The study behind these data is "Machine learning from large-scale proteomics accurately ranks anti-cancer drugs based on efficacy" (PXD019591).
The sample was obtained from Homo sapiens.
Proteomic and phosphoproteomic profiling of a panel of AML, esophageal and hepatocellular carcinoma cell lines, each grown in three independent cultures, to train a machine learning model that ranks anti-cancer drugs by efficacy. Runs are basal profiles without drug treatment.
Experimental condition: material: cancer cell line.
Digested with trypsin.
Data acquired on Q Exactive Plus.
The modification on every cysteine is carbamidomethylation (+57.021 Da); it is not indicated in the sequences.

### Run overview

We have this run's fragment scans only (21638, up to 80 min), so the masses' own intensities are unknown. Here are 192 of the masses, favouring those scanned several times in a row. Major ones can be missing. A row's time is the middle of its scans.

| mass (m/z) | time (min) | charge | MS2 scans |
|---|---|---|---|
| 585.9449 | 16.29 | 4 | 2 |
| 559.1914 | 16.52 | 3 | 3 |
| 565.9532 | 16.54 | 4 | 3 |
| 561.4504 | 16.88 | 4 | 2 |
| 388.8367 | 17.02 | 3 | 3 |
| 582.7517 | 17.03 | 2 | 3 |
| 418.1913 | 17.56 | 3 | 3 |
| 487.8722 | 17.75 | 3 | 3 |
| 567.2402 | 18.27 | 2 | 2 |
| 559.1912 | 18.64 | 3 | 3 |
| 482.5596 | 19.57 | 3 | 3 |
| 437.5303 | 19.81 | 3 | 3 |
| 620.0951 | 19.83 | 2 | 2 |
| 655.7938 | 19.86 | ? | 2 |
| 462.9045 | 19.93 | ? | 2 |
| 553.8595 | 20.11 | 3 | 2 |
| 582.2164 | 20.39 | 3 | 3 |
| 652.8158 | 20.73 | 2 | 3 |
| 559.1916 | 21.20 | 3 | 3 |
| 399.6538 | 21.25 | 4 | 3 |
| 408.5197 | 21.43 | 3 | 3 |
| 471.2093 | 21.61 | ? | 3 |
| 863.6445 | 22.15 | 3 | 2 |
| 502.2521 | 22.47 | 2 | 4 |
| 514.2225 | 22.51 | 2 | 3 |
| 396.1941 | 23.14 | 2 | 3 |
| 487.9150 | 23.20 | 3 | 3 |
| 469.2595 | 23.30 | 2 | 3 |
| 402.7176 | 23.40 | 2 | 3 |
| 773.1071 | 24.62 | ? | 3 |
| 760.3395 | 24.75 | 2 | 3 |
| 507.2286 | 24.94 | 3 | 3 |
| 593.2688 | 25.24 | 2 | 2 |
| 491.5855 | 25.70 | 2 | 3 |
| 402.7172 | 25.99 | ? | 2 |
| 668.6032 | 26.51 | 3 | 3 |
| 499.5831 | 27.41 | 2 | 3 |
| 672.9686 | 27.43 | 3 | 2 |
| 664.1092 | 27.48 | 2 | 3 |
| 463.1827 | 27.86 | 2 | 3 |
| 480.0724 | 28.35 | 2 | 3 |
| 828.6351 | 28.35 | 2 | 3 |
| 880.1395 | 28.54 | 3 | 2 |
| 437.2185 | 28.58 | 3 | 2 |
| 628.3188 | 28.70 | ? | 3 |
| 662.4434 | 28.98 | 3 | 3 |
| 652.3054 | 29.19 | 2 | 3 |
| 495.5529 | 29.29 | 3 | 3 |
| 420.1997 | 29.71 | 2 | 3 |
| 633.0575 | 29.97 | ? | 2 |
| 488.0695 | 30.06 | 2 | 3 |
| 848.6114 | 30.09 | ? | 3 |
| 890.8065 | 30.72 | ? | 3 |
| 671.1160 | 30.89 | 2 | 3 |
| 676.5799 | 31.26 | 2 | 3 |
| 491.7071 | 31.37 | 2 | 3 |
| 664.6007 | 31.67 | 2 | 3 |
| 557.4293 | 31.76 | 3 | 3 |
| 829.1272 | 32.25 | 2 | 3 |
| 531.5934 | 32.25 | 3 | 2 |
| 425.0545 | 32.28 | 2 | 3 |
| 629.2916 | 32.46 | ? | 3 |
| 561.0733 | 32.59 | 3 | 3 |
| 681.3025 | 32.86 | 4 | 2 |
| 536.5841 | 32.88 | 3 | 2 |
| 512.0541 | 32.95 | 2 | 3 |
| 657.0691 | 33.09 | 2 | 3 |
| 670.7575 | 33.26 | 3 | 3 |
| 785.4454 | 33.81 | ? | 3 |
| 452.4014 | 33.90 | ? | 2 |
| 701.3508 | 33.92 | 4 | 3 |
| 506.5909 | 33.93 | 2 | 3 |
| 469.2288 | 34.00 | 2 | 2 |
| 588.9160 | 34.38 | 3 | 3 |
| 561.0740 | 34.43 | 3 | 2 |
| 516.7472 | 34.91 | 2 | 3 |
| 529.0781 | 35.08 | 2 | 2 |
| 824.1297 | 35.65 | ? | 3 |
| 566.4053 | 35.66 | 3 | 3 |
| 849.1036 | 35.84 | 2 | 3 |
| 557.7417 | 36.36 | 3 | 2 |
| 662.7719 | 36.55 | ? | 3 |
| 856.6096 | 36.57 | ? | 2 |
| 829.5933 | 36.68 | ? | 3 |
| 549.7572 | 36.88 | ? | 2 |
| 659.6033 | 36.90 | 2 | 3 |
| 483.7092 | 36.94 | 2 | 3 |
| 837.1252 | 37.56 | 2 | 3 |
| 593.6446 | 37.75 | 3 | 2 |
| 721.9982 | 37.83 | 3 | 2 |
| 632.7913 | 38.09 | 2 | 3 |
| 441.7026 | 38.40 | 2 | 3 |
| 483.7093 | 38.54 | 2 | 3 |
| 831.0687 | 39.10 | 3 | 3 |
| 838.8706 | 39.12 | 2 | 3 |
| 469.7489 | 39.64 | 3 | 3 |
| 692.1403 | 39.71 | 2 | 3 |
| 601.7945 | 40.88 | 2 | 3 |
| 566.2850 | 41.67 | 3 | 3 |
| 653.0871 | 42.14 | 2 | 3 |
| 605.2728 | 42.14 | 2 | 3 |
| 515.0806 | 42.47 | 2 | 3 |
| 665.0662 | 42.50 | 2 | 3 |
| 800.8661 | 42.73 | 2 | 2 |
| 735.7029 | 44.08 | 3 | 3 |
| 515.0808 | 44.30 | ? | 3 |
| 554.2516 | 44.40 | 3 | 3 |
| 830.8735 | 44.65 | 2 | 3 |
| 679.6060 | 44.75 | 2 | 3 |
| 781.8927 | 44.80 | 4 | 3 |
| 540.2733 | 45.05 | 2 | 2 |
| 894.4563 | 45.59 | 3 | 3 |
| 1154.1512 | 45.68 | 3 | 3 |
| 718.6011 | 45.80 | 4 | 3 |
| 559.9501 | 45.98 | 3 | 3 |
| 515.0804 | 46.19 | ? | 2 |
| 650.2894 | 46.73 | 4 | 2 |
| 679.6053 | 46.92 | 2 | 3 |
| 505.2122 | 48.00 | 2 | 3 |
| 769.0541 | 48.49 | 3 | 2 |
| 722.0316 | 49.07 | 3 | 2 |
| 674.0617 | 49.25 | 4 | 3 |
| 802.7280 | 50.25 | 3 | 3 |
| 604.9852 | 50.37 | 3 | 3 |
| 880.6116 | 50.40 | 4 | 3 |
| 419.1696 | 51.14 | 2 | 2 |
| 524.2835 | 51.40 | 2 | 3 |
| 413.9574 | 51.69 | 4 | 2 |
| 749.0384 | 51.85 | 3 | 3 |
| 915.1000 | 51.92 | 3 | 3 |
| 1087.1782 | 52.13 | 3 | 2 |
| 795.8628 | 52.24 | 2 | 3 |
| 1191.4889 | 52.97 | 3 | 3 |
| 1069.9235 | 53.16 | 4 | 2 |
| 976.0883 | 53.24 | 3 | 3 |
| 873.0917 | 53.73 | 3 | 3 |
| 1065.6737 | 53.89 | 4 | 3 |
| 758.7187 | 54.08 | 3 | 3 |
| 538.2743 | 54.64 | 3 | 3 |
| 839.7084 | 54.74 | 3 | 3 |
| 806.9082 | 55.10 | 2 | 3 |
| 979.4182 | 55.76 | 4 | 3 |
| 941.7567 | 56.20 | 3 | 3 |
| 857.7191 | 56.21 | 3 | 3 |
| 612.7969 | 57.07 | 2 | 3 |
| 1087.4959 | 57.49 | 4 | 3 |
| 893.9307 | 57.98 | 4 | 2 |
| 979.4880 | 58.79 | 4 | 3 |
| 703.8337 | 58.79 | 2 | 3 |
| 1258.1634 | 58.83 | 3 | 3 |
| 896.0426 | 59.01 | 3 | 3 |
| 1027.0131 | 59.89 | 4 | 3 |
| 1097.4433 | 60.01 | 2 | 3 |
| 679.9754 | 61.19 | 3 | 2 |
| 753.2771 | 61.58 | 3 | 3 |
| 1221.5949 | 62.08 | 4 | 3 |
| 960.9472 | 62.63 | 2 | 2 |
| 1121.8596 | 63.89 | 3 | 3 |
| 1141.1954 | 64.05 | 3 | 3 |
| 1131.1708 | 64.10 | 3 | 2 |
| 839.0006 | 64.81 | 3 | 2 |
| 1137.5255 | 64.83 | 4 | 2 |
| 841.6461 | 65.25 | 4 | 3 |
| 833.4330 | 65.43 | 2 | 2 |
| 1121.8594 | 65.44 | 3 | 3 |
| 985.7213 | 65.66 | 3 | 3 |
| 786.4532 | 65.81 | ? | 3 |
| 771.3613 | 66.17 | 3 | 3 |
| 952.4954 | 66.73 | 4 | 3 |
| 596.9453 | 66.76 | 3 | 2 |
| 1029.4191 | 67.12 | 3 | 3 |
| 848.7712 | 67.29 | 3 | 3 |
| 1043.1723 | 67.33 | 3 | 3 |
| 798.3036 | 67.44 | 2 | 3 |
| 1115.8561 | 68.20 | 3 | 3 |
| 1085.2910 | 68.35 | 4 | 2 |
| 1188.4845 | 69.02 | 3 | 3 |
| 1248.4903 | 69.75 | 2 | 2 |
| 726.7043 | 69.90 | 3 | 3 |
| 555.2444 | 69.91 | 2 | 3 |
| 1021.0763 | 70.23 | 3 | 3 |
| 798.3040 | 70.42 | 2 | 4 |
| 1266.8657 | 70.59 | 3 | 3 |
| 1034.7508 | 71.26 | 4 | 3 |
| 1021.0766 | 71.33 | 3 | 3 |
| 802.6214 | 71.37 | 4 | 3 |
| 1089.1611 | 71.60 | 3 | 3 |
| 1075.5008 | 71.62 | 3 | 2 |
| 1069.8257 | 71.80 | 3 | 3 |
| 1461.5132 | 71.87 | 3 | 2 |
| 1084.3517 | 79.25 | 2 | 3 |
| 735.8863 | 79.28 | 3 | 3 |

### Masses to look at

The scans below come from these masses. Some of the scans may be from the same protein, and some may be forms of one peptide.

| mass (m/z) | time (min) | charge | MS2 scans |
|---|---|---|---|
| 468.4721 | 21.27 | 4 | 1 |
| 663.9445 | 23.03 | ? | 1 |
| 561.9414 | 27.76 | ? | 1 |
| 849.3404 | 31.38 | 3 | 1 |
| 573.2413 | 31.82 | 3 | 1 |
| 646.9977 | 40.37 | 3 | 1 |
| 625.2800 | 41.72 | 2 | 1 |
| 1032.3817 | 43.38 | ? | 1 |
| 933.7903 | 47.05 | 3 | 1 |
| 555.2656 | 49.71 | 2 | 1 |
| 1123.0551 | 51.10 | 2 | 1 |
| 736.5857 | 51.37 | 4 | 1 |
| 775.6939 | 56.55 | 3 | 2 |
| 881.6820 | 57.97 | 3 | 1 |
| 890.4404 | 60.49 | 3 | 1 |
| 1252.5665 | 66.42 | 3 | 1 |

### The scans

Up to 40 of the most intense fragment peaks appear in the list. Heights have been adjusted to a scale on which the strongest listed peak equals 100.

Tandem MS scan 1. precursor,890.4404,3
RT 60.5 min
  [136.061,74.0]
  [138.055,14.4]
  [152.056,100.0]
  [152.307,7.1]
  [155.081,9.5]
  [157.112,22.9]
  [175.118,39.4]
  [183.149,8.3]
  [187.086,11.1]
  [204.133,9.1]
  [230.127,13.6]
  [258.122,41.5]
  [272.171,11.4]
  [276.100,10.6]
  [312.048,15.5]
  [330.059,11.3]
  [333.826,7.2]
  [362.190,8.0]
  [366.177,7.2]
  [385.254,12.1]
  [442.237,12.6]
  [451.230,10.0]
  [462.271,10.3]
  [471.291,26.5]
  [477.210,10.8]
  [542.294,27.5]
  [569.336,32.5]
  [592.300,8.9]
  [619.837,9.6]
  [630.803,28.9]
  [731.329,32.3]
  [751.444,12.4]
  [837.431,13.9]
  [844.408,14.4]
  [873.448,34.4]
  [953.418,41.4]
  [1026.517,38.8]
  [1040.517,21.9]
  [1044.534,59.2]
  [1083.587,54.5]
Peak annotations:
y2 +GK: 204.133
y5 +PGL: 471.291
y9: 953.418
y9^2+: 477.210
y12^2+ +PPL: 630.803
b4: 442.237
b7 +SSD: 731.329
b8 +L: 844.408
b10 +LS: 1044.534
b10-H2O: 1026.517
int PGGPG: 366.177
int PGPPL: 462.271
Peptide matches:
* RLGDSSDLLSPGGPGPPLPMSS(+79.97)PGLGK (50%)
* RLGDSSDLLS(+79.97)PGGPGPPLPMSSPGLGK (25%)
* RLGDSSDLLSPGGPGPPLPMS(+79.97)SPGLGK (15%)
Positional isomers that this scan does not fully resolve.

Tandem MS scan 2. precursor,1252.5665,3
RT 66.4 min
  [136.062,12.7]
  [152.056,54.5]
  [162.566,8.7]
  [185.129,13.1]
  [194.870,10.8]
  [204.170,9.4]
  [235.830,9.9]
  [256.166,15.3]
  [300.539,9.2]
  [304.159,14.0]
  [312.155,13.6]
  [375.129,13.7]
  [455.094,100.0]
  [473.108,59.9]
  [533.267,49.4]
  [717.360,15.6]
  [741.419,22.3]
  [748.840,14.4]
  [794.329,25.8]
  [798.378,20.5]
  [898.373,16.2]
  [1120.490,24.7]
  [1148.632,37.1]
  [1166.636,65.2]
Peak annotations:
y2 +ER: 304.159
y4 +TQ: 533.267
y9: 1120.490
b2 +LA: 185.129
b3 +A: 256.166
b7: 741.419
b11: 1166.636
b11-H2O: 1148.632
int VPD: 312.155
Peptide matches:
* LAALKDEPQTVPDVPSFGES(+79.97)PPLS(+79.97)PIDM(+15.99)DTQER (40%)
* LAALKDEPQTVPDVPS(+79.97)FGESPPLS(+79.97)PIDM(+15.99)DTQER (10%)
* none of these (50%)
Positional isomers that this scan does not fully resolve.

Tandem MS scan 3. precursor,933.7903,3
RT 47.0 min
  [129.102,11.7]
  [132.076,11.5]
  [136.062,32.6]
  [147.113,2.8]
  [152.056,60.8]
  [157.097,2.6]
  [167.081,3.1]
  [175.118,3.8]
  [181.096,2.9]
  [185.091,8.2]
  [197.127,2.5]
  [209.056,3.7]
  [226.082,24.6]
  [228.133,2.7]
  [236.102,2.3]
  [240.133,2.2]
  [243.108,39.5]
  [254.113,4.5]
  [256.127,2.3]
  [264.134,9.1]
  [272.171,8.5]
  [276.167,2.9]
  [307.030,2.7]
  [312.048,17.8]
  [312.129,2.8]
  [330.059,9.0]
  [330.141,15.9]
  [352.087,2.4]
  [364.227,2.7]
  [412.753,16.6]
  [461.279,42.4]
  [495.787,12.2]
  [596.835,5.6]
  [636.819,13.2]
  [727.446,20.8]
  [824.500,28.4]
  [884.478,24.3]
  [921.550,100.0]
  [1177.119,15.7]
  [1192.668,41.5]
Peak annotations:
y1 +R: 175.118
y2 +T: 276.167
y6: 727.446
y6^2+: 364.227
y7 +P: 824.500
y7^2+: 412.753
y8 +P: 921.550
y8^2+: 461.279
y11 +PSS: 1192.668
y11^2+: 596.835
b2 +NQ: 243.108
b3 +S: 330.141
y9-H2O^2+: 495.787
b2-NH3: 226.082
b3-H2O: 312.129
int SP-CO: 157.097
int SP-H2O: 167.081
int SP: 185.091
int PAS: 256.127
Peptide matches:
* NQSPTEAEKPASSS(+79.97)LPSSPPPQLLTR (35%)
* NQSPTEAEKPASS(+79.97)SLPSSPPPQLLTR (25%)
* NQSPTEAEKPAS(+79.97)SSLPSSPPPQLLTR (20%)
* NQSPT(+79.97)EAEKPASSSLPSSPPPQLLTR (5%)
* none of these (15%)
Positional isomers that this scan does not fully resolve.

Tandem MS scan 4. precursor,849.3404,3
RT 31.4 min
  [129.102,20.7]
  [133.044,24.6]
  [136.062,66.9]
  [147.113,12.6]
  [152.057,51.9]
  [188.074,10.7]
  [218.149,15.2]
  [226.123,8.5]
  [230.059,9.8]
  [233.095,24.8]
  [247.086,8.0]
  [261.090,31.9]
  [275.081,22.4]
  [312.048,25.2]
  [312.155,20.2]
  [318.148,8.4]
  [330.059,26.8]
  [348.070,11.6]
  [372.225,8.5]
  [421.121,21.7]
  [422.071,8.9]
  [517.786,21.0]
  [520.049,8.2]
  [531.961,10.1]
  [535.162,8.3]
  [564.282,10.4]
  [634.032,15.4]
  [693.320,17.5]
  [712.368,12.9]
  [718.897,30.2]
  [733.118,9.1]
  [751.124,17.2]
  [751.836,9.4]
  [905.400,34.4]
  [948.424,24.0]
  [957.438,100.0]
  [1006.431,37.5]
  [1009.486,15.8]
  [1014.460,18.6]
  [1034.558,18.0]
Peak annotations:
y1 +K: 147.113
y2 +A: 218.149
y5 +CSV: 564.282
y6 +E: 693.320
y8 +PD: 905.400
y18^2+: 1006.431
b2 +ME: 261.090
b3 +C: 421.121
b4 +N: 535.162
y1-H2O: 129.102
y14-H3PO4^2+: 751.836
y18-H3PO4^2+: 957.438
y19-H3PO4^2+: 1014.460
a2: 233.095
imm C(cam): 133.044
Peptide matches:
* MECNPSQVNGSRNS(+79.97)PDECSVAK (75%)
* MECNPSQVNGS(+79.97)RNSPDECSVAK (15%)
Positional isomers that this scan does not fully resolve.

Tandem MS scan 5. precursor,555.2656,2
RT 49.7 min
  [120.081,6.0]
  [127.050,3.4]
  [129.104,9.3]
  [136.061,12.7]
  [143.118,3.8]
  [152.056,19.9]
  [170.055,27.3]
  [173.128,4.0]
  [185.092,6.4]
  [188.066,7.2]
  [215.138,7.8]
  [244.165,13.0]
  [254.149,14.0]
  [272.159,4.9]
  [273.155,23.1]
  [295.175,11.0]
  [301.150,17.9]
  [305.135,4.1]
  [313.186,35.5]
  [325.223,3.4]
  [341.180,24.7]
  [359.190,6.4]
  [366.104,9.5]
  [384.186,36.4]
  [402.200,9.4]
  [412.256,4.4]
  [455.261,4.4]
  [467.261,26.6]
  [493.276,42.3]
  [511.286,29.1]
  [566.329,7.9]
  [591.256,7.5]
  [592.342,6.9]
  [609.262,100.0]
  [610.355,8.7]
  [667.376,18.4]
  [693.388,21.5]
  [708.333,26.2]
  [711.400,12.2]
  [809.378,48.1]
Peak annotations: -
Peptide matches: none found

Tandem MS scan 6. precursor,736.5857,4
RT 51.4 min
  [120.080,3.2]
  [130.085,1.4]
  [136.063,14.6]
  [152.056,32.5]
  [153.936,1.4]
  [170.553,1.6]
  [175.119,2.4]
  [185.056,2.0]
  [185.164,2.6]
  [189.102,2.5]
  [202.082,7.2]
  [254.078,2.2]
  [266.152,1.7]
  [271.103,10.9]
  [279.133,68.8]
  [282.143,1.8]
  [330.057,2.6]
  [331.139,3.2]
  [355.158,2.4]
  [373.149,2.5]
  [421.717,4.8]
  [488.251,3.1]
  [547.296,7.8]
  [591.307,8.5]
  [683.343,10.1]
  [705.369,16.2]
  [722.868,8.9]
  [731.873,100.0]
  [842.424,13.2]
Peak annotations:
y1 +R: 175.119
y4 +PFQ: 547.296
y6 +GT: 705.369
y7 +H: 842.424
y7^2+: 421.717
y10^2+ +PLE: 591.307
y12^2+ +PS: 683.343
y13^2+ +P: 731.873
y13^3+: 488.251
b2 +SN: 202.082
y13-H2O^2+: 722.868
b2-NH3: 185.056
b3-H3PO4: 271.103
int PPS: 282.143
imm F: 120.080
Peptide matches:
* SNS(+79.97)FNSTFEHHLPPSPLEHGTPFQR (50%)
* SNSFNS(+79.97)TFEHHLPPSPLEHGTPFQR (25%)
* SNSFNST(+79.97)FEHHLPPSPLEHGTPFQR (10%)
* none of these (15%)
Positional isomers that this scan does not fully resolve.

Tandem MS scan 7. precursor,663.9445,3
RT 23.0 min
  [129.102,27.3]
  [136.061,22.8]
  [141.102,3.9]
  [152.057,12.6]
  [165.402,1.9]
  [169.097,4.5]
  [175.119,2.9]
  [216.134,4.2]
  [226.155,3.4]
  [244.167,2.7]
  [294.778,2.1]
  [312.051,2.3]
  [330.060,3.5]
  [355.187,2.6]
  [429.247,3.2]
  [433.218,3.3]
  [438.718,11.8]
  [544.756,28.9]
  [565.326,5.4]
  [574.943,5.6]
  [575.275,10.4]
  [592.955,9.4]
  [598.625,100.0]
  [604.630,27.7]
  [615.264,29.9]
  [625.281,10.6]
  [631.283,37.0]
Peak annotations:
y1 +R: 175.119
y5: 433.218
y9^2+: 438.718
y11^2+ +PD: 544.756
b2 +AP: 169.097
a2: 141.102
precursor-H3PO4^3+: 631.283
Peptide matches:
* APVS(+79.97)GSRS(+79.97)PDREASGSGGR (45%)
* APVSGS(+79.97)RS(+79.97)PDREASGSGGR (35%)
* APVS(+79.97)GS(+79.97)RSPDREASGSGGR (5%)
Positional isomers that this scan does not fully resolve.

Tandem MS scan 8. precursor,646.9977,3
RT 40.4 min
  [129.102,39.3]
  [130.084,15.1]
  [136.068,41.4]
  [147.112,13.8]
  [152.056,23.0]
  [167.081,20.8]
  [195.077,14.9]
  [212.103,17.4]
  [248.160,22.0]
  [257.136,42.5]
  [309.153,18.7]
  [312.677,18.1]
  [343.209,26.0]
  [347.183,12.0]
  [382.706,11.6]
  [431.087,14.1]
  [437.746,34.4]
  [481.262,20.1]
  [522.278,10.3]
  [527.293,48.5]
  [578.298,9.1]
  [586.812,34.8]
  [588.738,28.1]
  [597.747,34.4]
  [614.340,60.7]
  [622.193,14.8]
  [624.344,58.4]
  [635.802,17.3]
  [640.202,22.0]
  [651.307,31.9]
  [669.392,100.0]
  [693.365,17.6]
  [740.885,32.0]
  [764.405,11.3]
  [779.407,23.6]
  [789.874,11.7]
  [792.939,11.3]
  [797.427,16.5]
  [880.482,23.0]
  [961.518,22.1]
Peak annotations: -
Peptide matches: unidentified

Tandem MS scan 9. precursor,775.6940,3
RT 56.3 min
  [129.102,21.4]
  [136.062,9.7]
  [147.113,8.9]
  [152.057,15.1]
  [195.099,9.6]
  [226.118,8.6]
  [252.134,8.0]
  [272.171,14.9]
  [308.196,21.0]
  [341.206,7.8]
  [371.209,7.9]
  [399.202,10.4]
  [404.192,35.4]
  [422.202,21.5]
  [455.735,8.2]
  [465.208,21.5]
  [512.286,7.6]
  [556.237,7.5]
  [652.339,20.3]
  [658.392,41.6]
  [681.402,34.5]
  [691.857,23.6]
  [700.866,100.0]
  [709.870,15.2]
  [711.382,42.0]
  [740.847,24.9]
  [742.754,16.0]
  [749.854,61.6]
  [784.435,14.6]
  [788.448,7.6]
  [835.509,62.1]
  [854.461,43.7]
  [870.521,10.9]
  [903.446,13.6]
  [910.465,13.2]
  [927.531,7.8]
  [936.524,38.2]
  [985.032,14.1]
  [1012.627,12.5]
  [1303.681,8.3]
Peak annotations:
y2 +PR: 272.171
y6: 681.402
y6^2+: 341.206
y9 +PGT: 936.524
y15^2+: 749.854
y18^2+ +PPL: 903.446
y14-H3PO4: 1303.681
y14-H3PO4^2+: 652.339
y15-H3PO4^2+: 700.866
y15-H2O^2+: 740.847
y18-H3PO4^2+: 854.461
b5-H3PO4: 422.202
int PQ: 226.118
int PPG: 252.134
int PPL: 308.196
Peptide matches:
* SS(+79.97)PPAPPLPPGSGS(+79.97)PGTPQALPR (60%)
* S(+79.97)SPPAPPLPPGSGS(+79.97)PGTPQALPR (15%)
* SS(+79.97)PPAPPLPPGS(+79.97)GSPGTPQALPR (10%)
* none of these (15%)
Positional isomers that this scan does not fully resolve.

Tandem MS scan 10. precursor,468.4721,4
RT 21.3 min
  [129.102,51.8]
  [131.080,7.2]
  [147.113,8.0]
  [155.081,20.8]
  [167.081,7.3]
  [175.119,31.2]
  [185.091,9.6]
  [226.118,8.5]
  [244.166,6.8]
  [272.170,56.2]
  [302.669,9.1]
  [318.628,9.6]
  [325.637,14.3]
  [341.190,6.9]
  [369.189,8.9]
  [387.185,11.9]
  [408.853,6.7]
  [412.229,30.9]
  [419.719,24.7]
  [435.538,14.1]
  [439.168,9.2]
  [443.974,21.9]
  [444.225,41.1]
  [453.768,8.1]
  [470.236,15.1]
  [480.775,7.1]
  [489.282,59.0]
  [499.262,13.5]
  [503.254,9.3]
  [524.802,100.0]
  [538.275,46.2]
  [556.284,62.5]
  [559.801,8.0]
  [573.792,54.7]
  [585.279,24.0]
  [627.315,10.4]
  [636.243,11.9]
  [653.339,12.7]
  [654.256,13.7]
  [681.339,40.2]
Peak annotations:
y1 +R: 175.119
y2 +P: 272.170
y3 +S(+79.97): 439.168
y6 +GSA: 654.256
b11^2+: 538.275
b12^2+ +A: 573.792
b15^2+ +AGS: 681.339
y3-H3PO4: 341.190
y4-H3PO4: 412.229
y5-H3PO4: 499.262
y6-H3PO4: 556.284
y6-H2O: 636.243
y6-H2O^2+: 318.628
y7-H3PO4: 627.315
b10-H3PO4^2+: 453.768
b11-H3PO4^2+: 489.282
b12-H3PO4^2+: 524.802
precursor-H3PO4^4+: 443.974
precursor-H3PO4^4+ 13C: 444.225
Peptide matches:
* KGS(+79.97)GKRPAAAAAAGSAS(+79.97)PR (99%)

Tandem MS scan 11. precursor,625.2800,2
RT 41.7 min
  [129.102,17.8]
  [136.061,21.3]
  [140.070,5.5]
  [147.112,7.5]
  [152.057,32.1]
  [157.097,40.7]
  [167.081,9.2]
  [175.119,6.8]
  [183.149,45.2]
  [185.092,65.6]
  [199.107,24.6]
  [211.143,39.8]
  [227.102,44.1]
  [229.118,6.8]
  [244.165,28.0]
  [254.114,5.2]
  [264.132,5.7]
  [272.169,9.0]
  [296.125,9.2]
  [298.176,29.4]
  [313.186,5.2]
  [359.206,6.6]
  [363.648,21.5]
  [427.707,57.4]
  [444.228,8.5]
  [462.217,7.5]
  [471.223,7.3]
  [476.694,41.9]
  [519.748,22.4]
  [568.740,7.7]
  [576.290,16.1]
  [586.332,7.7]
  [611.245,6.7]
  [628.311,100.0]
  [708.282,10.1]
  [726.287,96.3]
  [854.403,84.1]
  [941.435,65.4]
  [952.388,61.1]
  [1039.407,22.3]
Peak annotations:
y1 +K: 147.112
y2 +P: 244.165
y6: 726.287
y6^2+: 363.648
y8 +PE: 952.388
y8^2+: 476.694
y9 +S: 1039.407
y10^2+ +P: 568.740
b2 +LP: 211.143
b3 +S: 298.176
y1-H2O: 129.102
y3-H3PO4: 313.186
y4-H3PO4: 444.228
y6-H3PO4: 628.311
y6-H2O: 708.282
y8-H3PO4: 854.403
y8-H3PO4^2+: 427.707
y9-H3PO4: 941.435
y9-H3PO4^2+: 471.223
y10-H3PO4^2+: 519.748
a2: 183.149
precursor-H3PO4^2+: 576.290
int PS-CO: 157.097
int PS-H2O: 167.081
int PS: 185.092
int PE-CO: 199.107
int PE: 227.102
Peptide matches:
* LPSPEPSMS(+79.97)PK (98%)

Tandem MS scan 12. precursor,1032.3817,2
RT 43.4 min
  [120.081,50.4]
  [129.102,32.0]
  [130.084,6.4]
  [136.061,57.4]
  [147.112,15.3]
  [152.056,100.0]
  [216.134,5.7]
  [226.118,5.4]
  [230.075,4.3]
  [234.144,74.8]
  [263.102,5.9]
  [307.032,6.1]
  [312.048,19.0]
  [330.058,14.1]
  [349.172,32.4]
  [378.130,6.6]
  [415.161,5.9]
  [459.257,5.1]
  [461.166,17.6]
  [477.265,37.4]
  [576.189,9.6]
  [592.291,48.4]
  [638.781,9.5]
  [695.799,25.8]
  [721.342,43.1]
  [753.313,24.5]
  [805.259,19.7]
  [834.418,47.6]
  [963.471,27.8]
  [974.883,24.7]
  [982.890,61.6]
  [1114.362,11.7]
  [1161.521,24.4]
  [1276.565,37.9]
Peak annotations:
y1 +K: 147.112
y2 +S: 234.144
y3 +D: 349.172
y4 +K: 477.265
y5 +D: 592.291
y6 +E: 721.342
y7 +L: 834.418
y8 +E: 963.471
b4: 461.166
b5 +D: 576.189
b7 +ND: 805.259
y1-H2O: 129.102
y1-NH3: 130.084
y2-H2O: 216.134
y4-H2O: 459.257
y10-H3PO4: 1161.521
y11-H3PO4^2+: 638.781
y12-H3PO4^2+: 695.799
y13-H3PO4^2+: 753.313
int DN: 230.075
int FD: 263.102
int FDD: 378.130
imm F: 120.081
Peptide matches:
* (-17.03)-QSFDDNDS(+79.97)EELEDKDSK (99%)

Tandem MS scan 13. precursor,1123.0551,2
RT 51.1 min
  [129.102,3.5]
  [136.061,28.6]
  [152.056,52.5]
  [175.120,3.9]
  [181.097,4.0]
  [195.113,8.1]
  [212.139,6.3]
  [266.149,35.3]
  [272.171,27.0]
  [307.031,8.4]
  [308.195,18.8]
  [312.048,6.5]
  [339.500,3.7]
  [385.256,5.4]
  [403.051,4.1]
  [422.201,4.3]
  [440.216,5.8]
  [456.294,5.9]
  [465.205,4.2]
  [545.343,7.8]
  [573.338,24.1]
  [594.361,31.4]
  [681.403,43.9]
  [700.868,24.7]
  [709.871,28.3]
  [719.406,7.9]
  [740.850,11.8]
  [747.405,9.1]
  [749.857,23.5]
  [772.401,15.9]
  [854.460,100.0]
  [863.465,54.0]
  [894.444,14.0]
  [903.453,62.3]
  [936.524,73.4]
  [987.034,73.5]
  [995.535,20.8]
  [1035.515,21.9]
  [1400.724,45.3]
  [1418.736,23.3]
Peak annotations:
y1 +R: 175.120
y2 +P: 272.171
y3 +L: 385.256
y4 +A: 456.294
y6 +PQ: 681.403
y9 +PGT: 936.524
y15^2+: 749.857
y18^2+ +PPL: 903.453
b5: 440.216
b8 +PPL: 747.405
y15-H3PO4: 1400.724
y15-H3PO4^2+: 700.868
y15-H2O^2+: 740.850
y18-H3PO4^2+: 854.460
y18-H2O^2+: 894.444
y21-H3PO4^2+: 987.034
b5-H2O: 422.201
a8: 719.406
int PP: 195.113
int PPA: 266.149
int PPL: 308.195
int PPAPPL: 573.338
Peptide matches:
* SSPPAPPLPPGSGS(+79.97)PGTPQALPR (80%)
* SSPPAPPLPPGS(+79.97)GSPGTPQALPR (10%)
Positional isomers that this scan does not fully resolve.

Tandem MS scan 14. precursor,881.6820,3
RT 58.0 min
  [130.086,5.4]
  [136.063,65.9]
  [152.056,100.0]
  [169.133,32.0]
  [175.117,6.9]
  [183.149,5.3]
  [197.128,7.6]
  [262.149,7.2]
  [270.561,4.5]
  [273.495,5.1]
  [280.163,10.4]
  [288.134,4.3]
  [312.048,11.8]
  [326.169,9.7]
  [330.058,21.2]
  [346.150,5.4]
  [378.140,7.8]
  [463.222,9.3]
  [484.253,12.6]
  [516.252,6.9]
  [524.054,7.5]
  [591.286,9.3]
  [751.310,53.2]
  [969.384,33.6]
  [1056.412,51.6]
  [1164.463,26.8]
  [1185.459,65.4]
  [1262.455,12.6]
Peak annotations:
y1 +R: 175.117
y2 +S: 262.149
y4 +SN: 463.222
y5 +Q: 591.286
y6 +C: 751.310
y8 +SM: 969.384
y9 +S: 1056.412
y10 +E: 1185.459
b3 +S(+79.97)PL: 378.140
b10: 1262.455
b3-H3PO4: 280.163
b5-H3PO4: 484.253
b10-H3PO4: 1164.463
int PV-CO: 169.133
int PV: 197.128
int PVE: 326.169
Peptide matches:
* S(+79.97)PLGFYCDQNPVESSMCQSNSR (99%)

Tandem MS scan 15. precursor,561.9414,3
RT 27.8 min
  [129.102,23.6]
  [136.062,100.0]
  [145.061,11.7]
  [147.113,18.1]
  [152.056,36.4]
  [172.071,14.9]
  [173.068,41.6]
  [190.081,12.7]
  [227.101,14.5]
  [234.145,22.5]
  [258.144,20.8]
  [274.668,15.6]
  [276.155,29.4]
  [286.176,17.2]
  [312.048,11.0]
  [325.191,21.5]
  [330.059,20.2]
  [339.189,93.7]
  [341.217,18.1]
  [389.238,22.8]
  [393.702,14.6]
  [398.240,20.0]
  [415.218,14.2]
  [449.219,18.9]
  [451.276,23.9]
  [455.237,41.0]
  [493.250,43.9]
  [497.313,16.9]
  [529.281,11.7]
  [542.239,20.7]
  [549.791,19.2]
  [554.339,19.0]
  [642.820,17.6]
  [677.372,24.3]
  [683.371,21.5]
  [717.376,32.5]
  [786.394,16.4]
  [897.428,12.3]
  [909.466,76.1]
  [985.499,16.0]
Peak annotations:
y1 +K: 147.113
y3 +PP: 341.217
y4 +G: 398.240
y5 +V: 497.313
y7 +GE: 683.371
y9 +PE: 909.466
y9^2+: 455.237
y1-H2O: 129.102
b4-H3PO4: 451.276
b5-H3PO4^2+: 274.668
b6-H3PO4: 677.372
b6-H3PO4^2+: 339.189
precursor-H3PO4^3+: 529.281
Peptide matches:
* RKPS(+79.97)PEPEGEVGPPK (99%)

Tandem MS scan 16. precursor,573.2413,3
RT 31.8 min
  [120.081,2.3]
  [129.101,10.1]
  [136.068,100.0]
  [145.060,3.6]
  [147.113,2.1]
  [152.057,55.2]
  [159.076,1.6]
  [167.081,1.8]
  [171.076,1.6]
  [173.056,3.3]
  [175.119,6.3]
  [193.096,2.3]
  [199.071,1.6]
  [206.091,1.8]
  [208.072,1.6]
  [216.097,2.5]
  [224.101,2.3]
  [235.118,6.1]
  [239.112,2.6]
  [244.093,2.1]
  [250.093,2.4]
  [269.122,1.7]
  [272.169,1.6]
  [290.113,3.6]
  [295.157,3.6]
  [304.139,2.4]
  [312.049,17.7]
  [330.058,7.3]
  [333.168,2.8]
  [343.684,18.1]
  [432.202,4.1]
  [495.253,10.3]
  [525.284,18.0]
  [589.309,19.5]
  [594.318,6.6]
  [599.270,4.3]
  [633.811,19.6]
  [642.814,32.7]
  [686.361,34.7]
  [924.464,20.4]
Peak annotations:
y1 +R: 175.119
y2 +P: 272.169
y5 +PYG: 589.309
y5^2+: 295.157
y6 +P: 686.361
y6^2+: 343.684
y8 +HT: 924.464
b2 +DG: 173.056
y12-H3PO4^2+: 642.814
a2: 145.060
Peptide matches:
* DGYGS(+79.97)PHHTPPYGPR (95%)

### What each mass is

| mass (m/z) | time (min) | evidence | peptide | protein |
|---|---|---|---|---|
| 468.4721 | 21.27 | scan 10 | KGS(+79.97)GKRPAAAAAAGSAS(+79.97)PR | WRNIP1 |
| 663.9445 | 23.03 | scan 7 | APVS(+79.97)GSRS(+79.97)PDREASGSGGR (site uncertain) | NKAP |
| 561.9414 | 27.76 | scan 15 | RKPS(+79.97)PEPEGEVGPPK | IRF2BP2 |
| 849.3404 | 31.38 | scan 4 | MECNPSQVNGSRNS(+79.97)PDECSVAK (site uncertain) | ERG |
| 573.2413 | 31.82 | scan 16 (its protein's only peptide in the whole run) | DGYGS(+79.97)PHHTPPYGPR | MPLKIP (rests on one peptide) |
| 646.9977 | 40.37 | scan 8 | not assigned | - |
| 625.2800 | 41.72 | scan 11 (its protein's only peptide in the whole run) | LPSPEPSMS(+79.97)PK | CCP110 (rests on one peptide) |
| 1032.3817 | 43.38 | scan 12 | (-17.03)-QSFDDNDS(+79.97)EELEDKDSK | EIF5B |
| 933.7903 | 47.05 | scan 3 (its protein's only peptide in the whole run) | NQSPTEAEKPASSS(+79.97)LPSSPPPQLLTR (site uncertain) | NUP88 (rests on one peptide) |
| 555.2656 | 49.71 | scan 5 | not assigned | - |
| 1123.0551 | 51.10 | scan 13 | SSPPAPPLPPGSGS(+79.97)PGTPQALPR (site uncertain) | SH3BP1 |
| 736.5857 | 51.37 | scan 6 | SNS(+79.97)FNSTFEHHLPPSPLEHGTPFQR (site uncertain) | RPRD2 |
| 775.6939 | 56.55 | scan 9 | SS(+79.97)PPAPPLPPGSGS(+79.97)PGTPQALPR (site uncertain) | SH3BP1 |
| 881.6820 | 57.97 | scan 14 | S(+79.97)PLGFYCDQNPVESSMCQSNSR | NCOA3 |
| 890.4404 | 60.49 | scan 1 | RLGDSSDLLSPGGPGPPLPMSS(+79.97)PGLGK (site uncertain) | RASGRP4 |
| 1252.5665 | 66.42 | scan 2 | LAALKDEPQTVPDVPSFGES(+79.97)PPLS(+79.97)PIDM(+15.99)DTQER (only a guess) | JUND, if the peptide is right |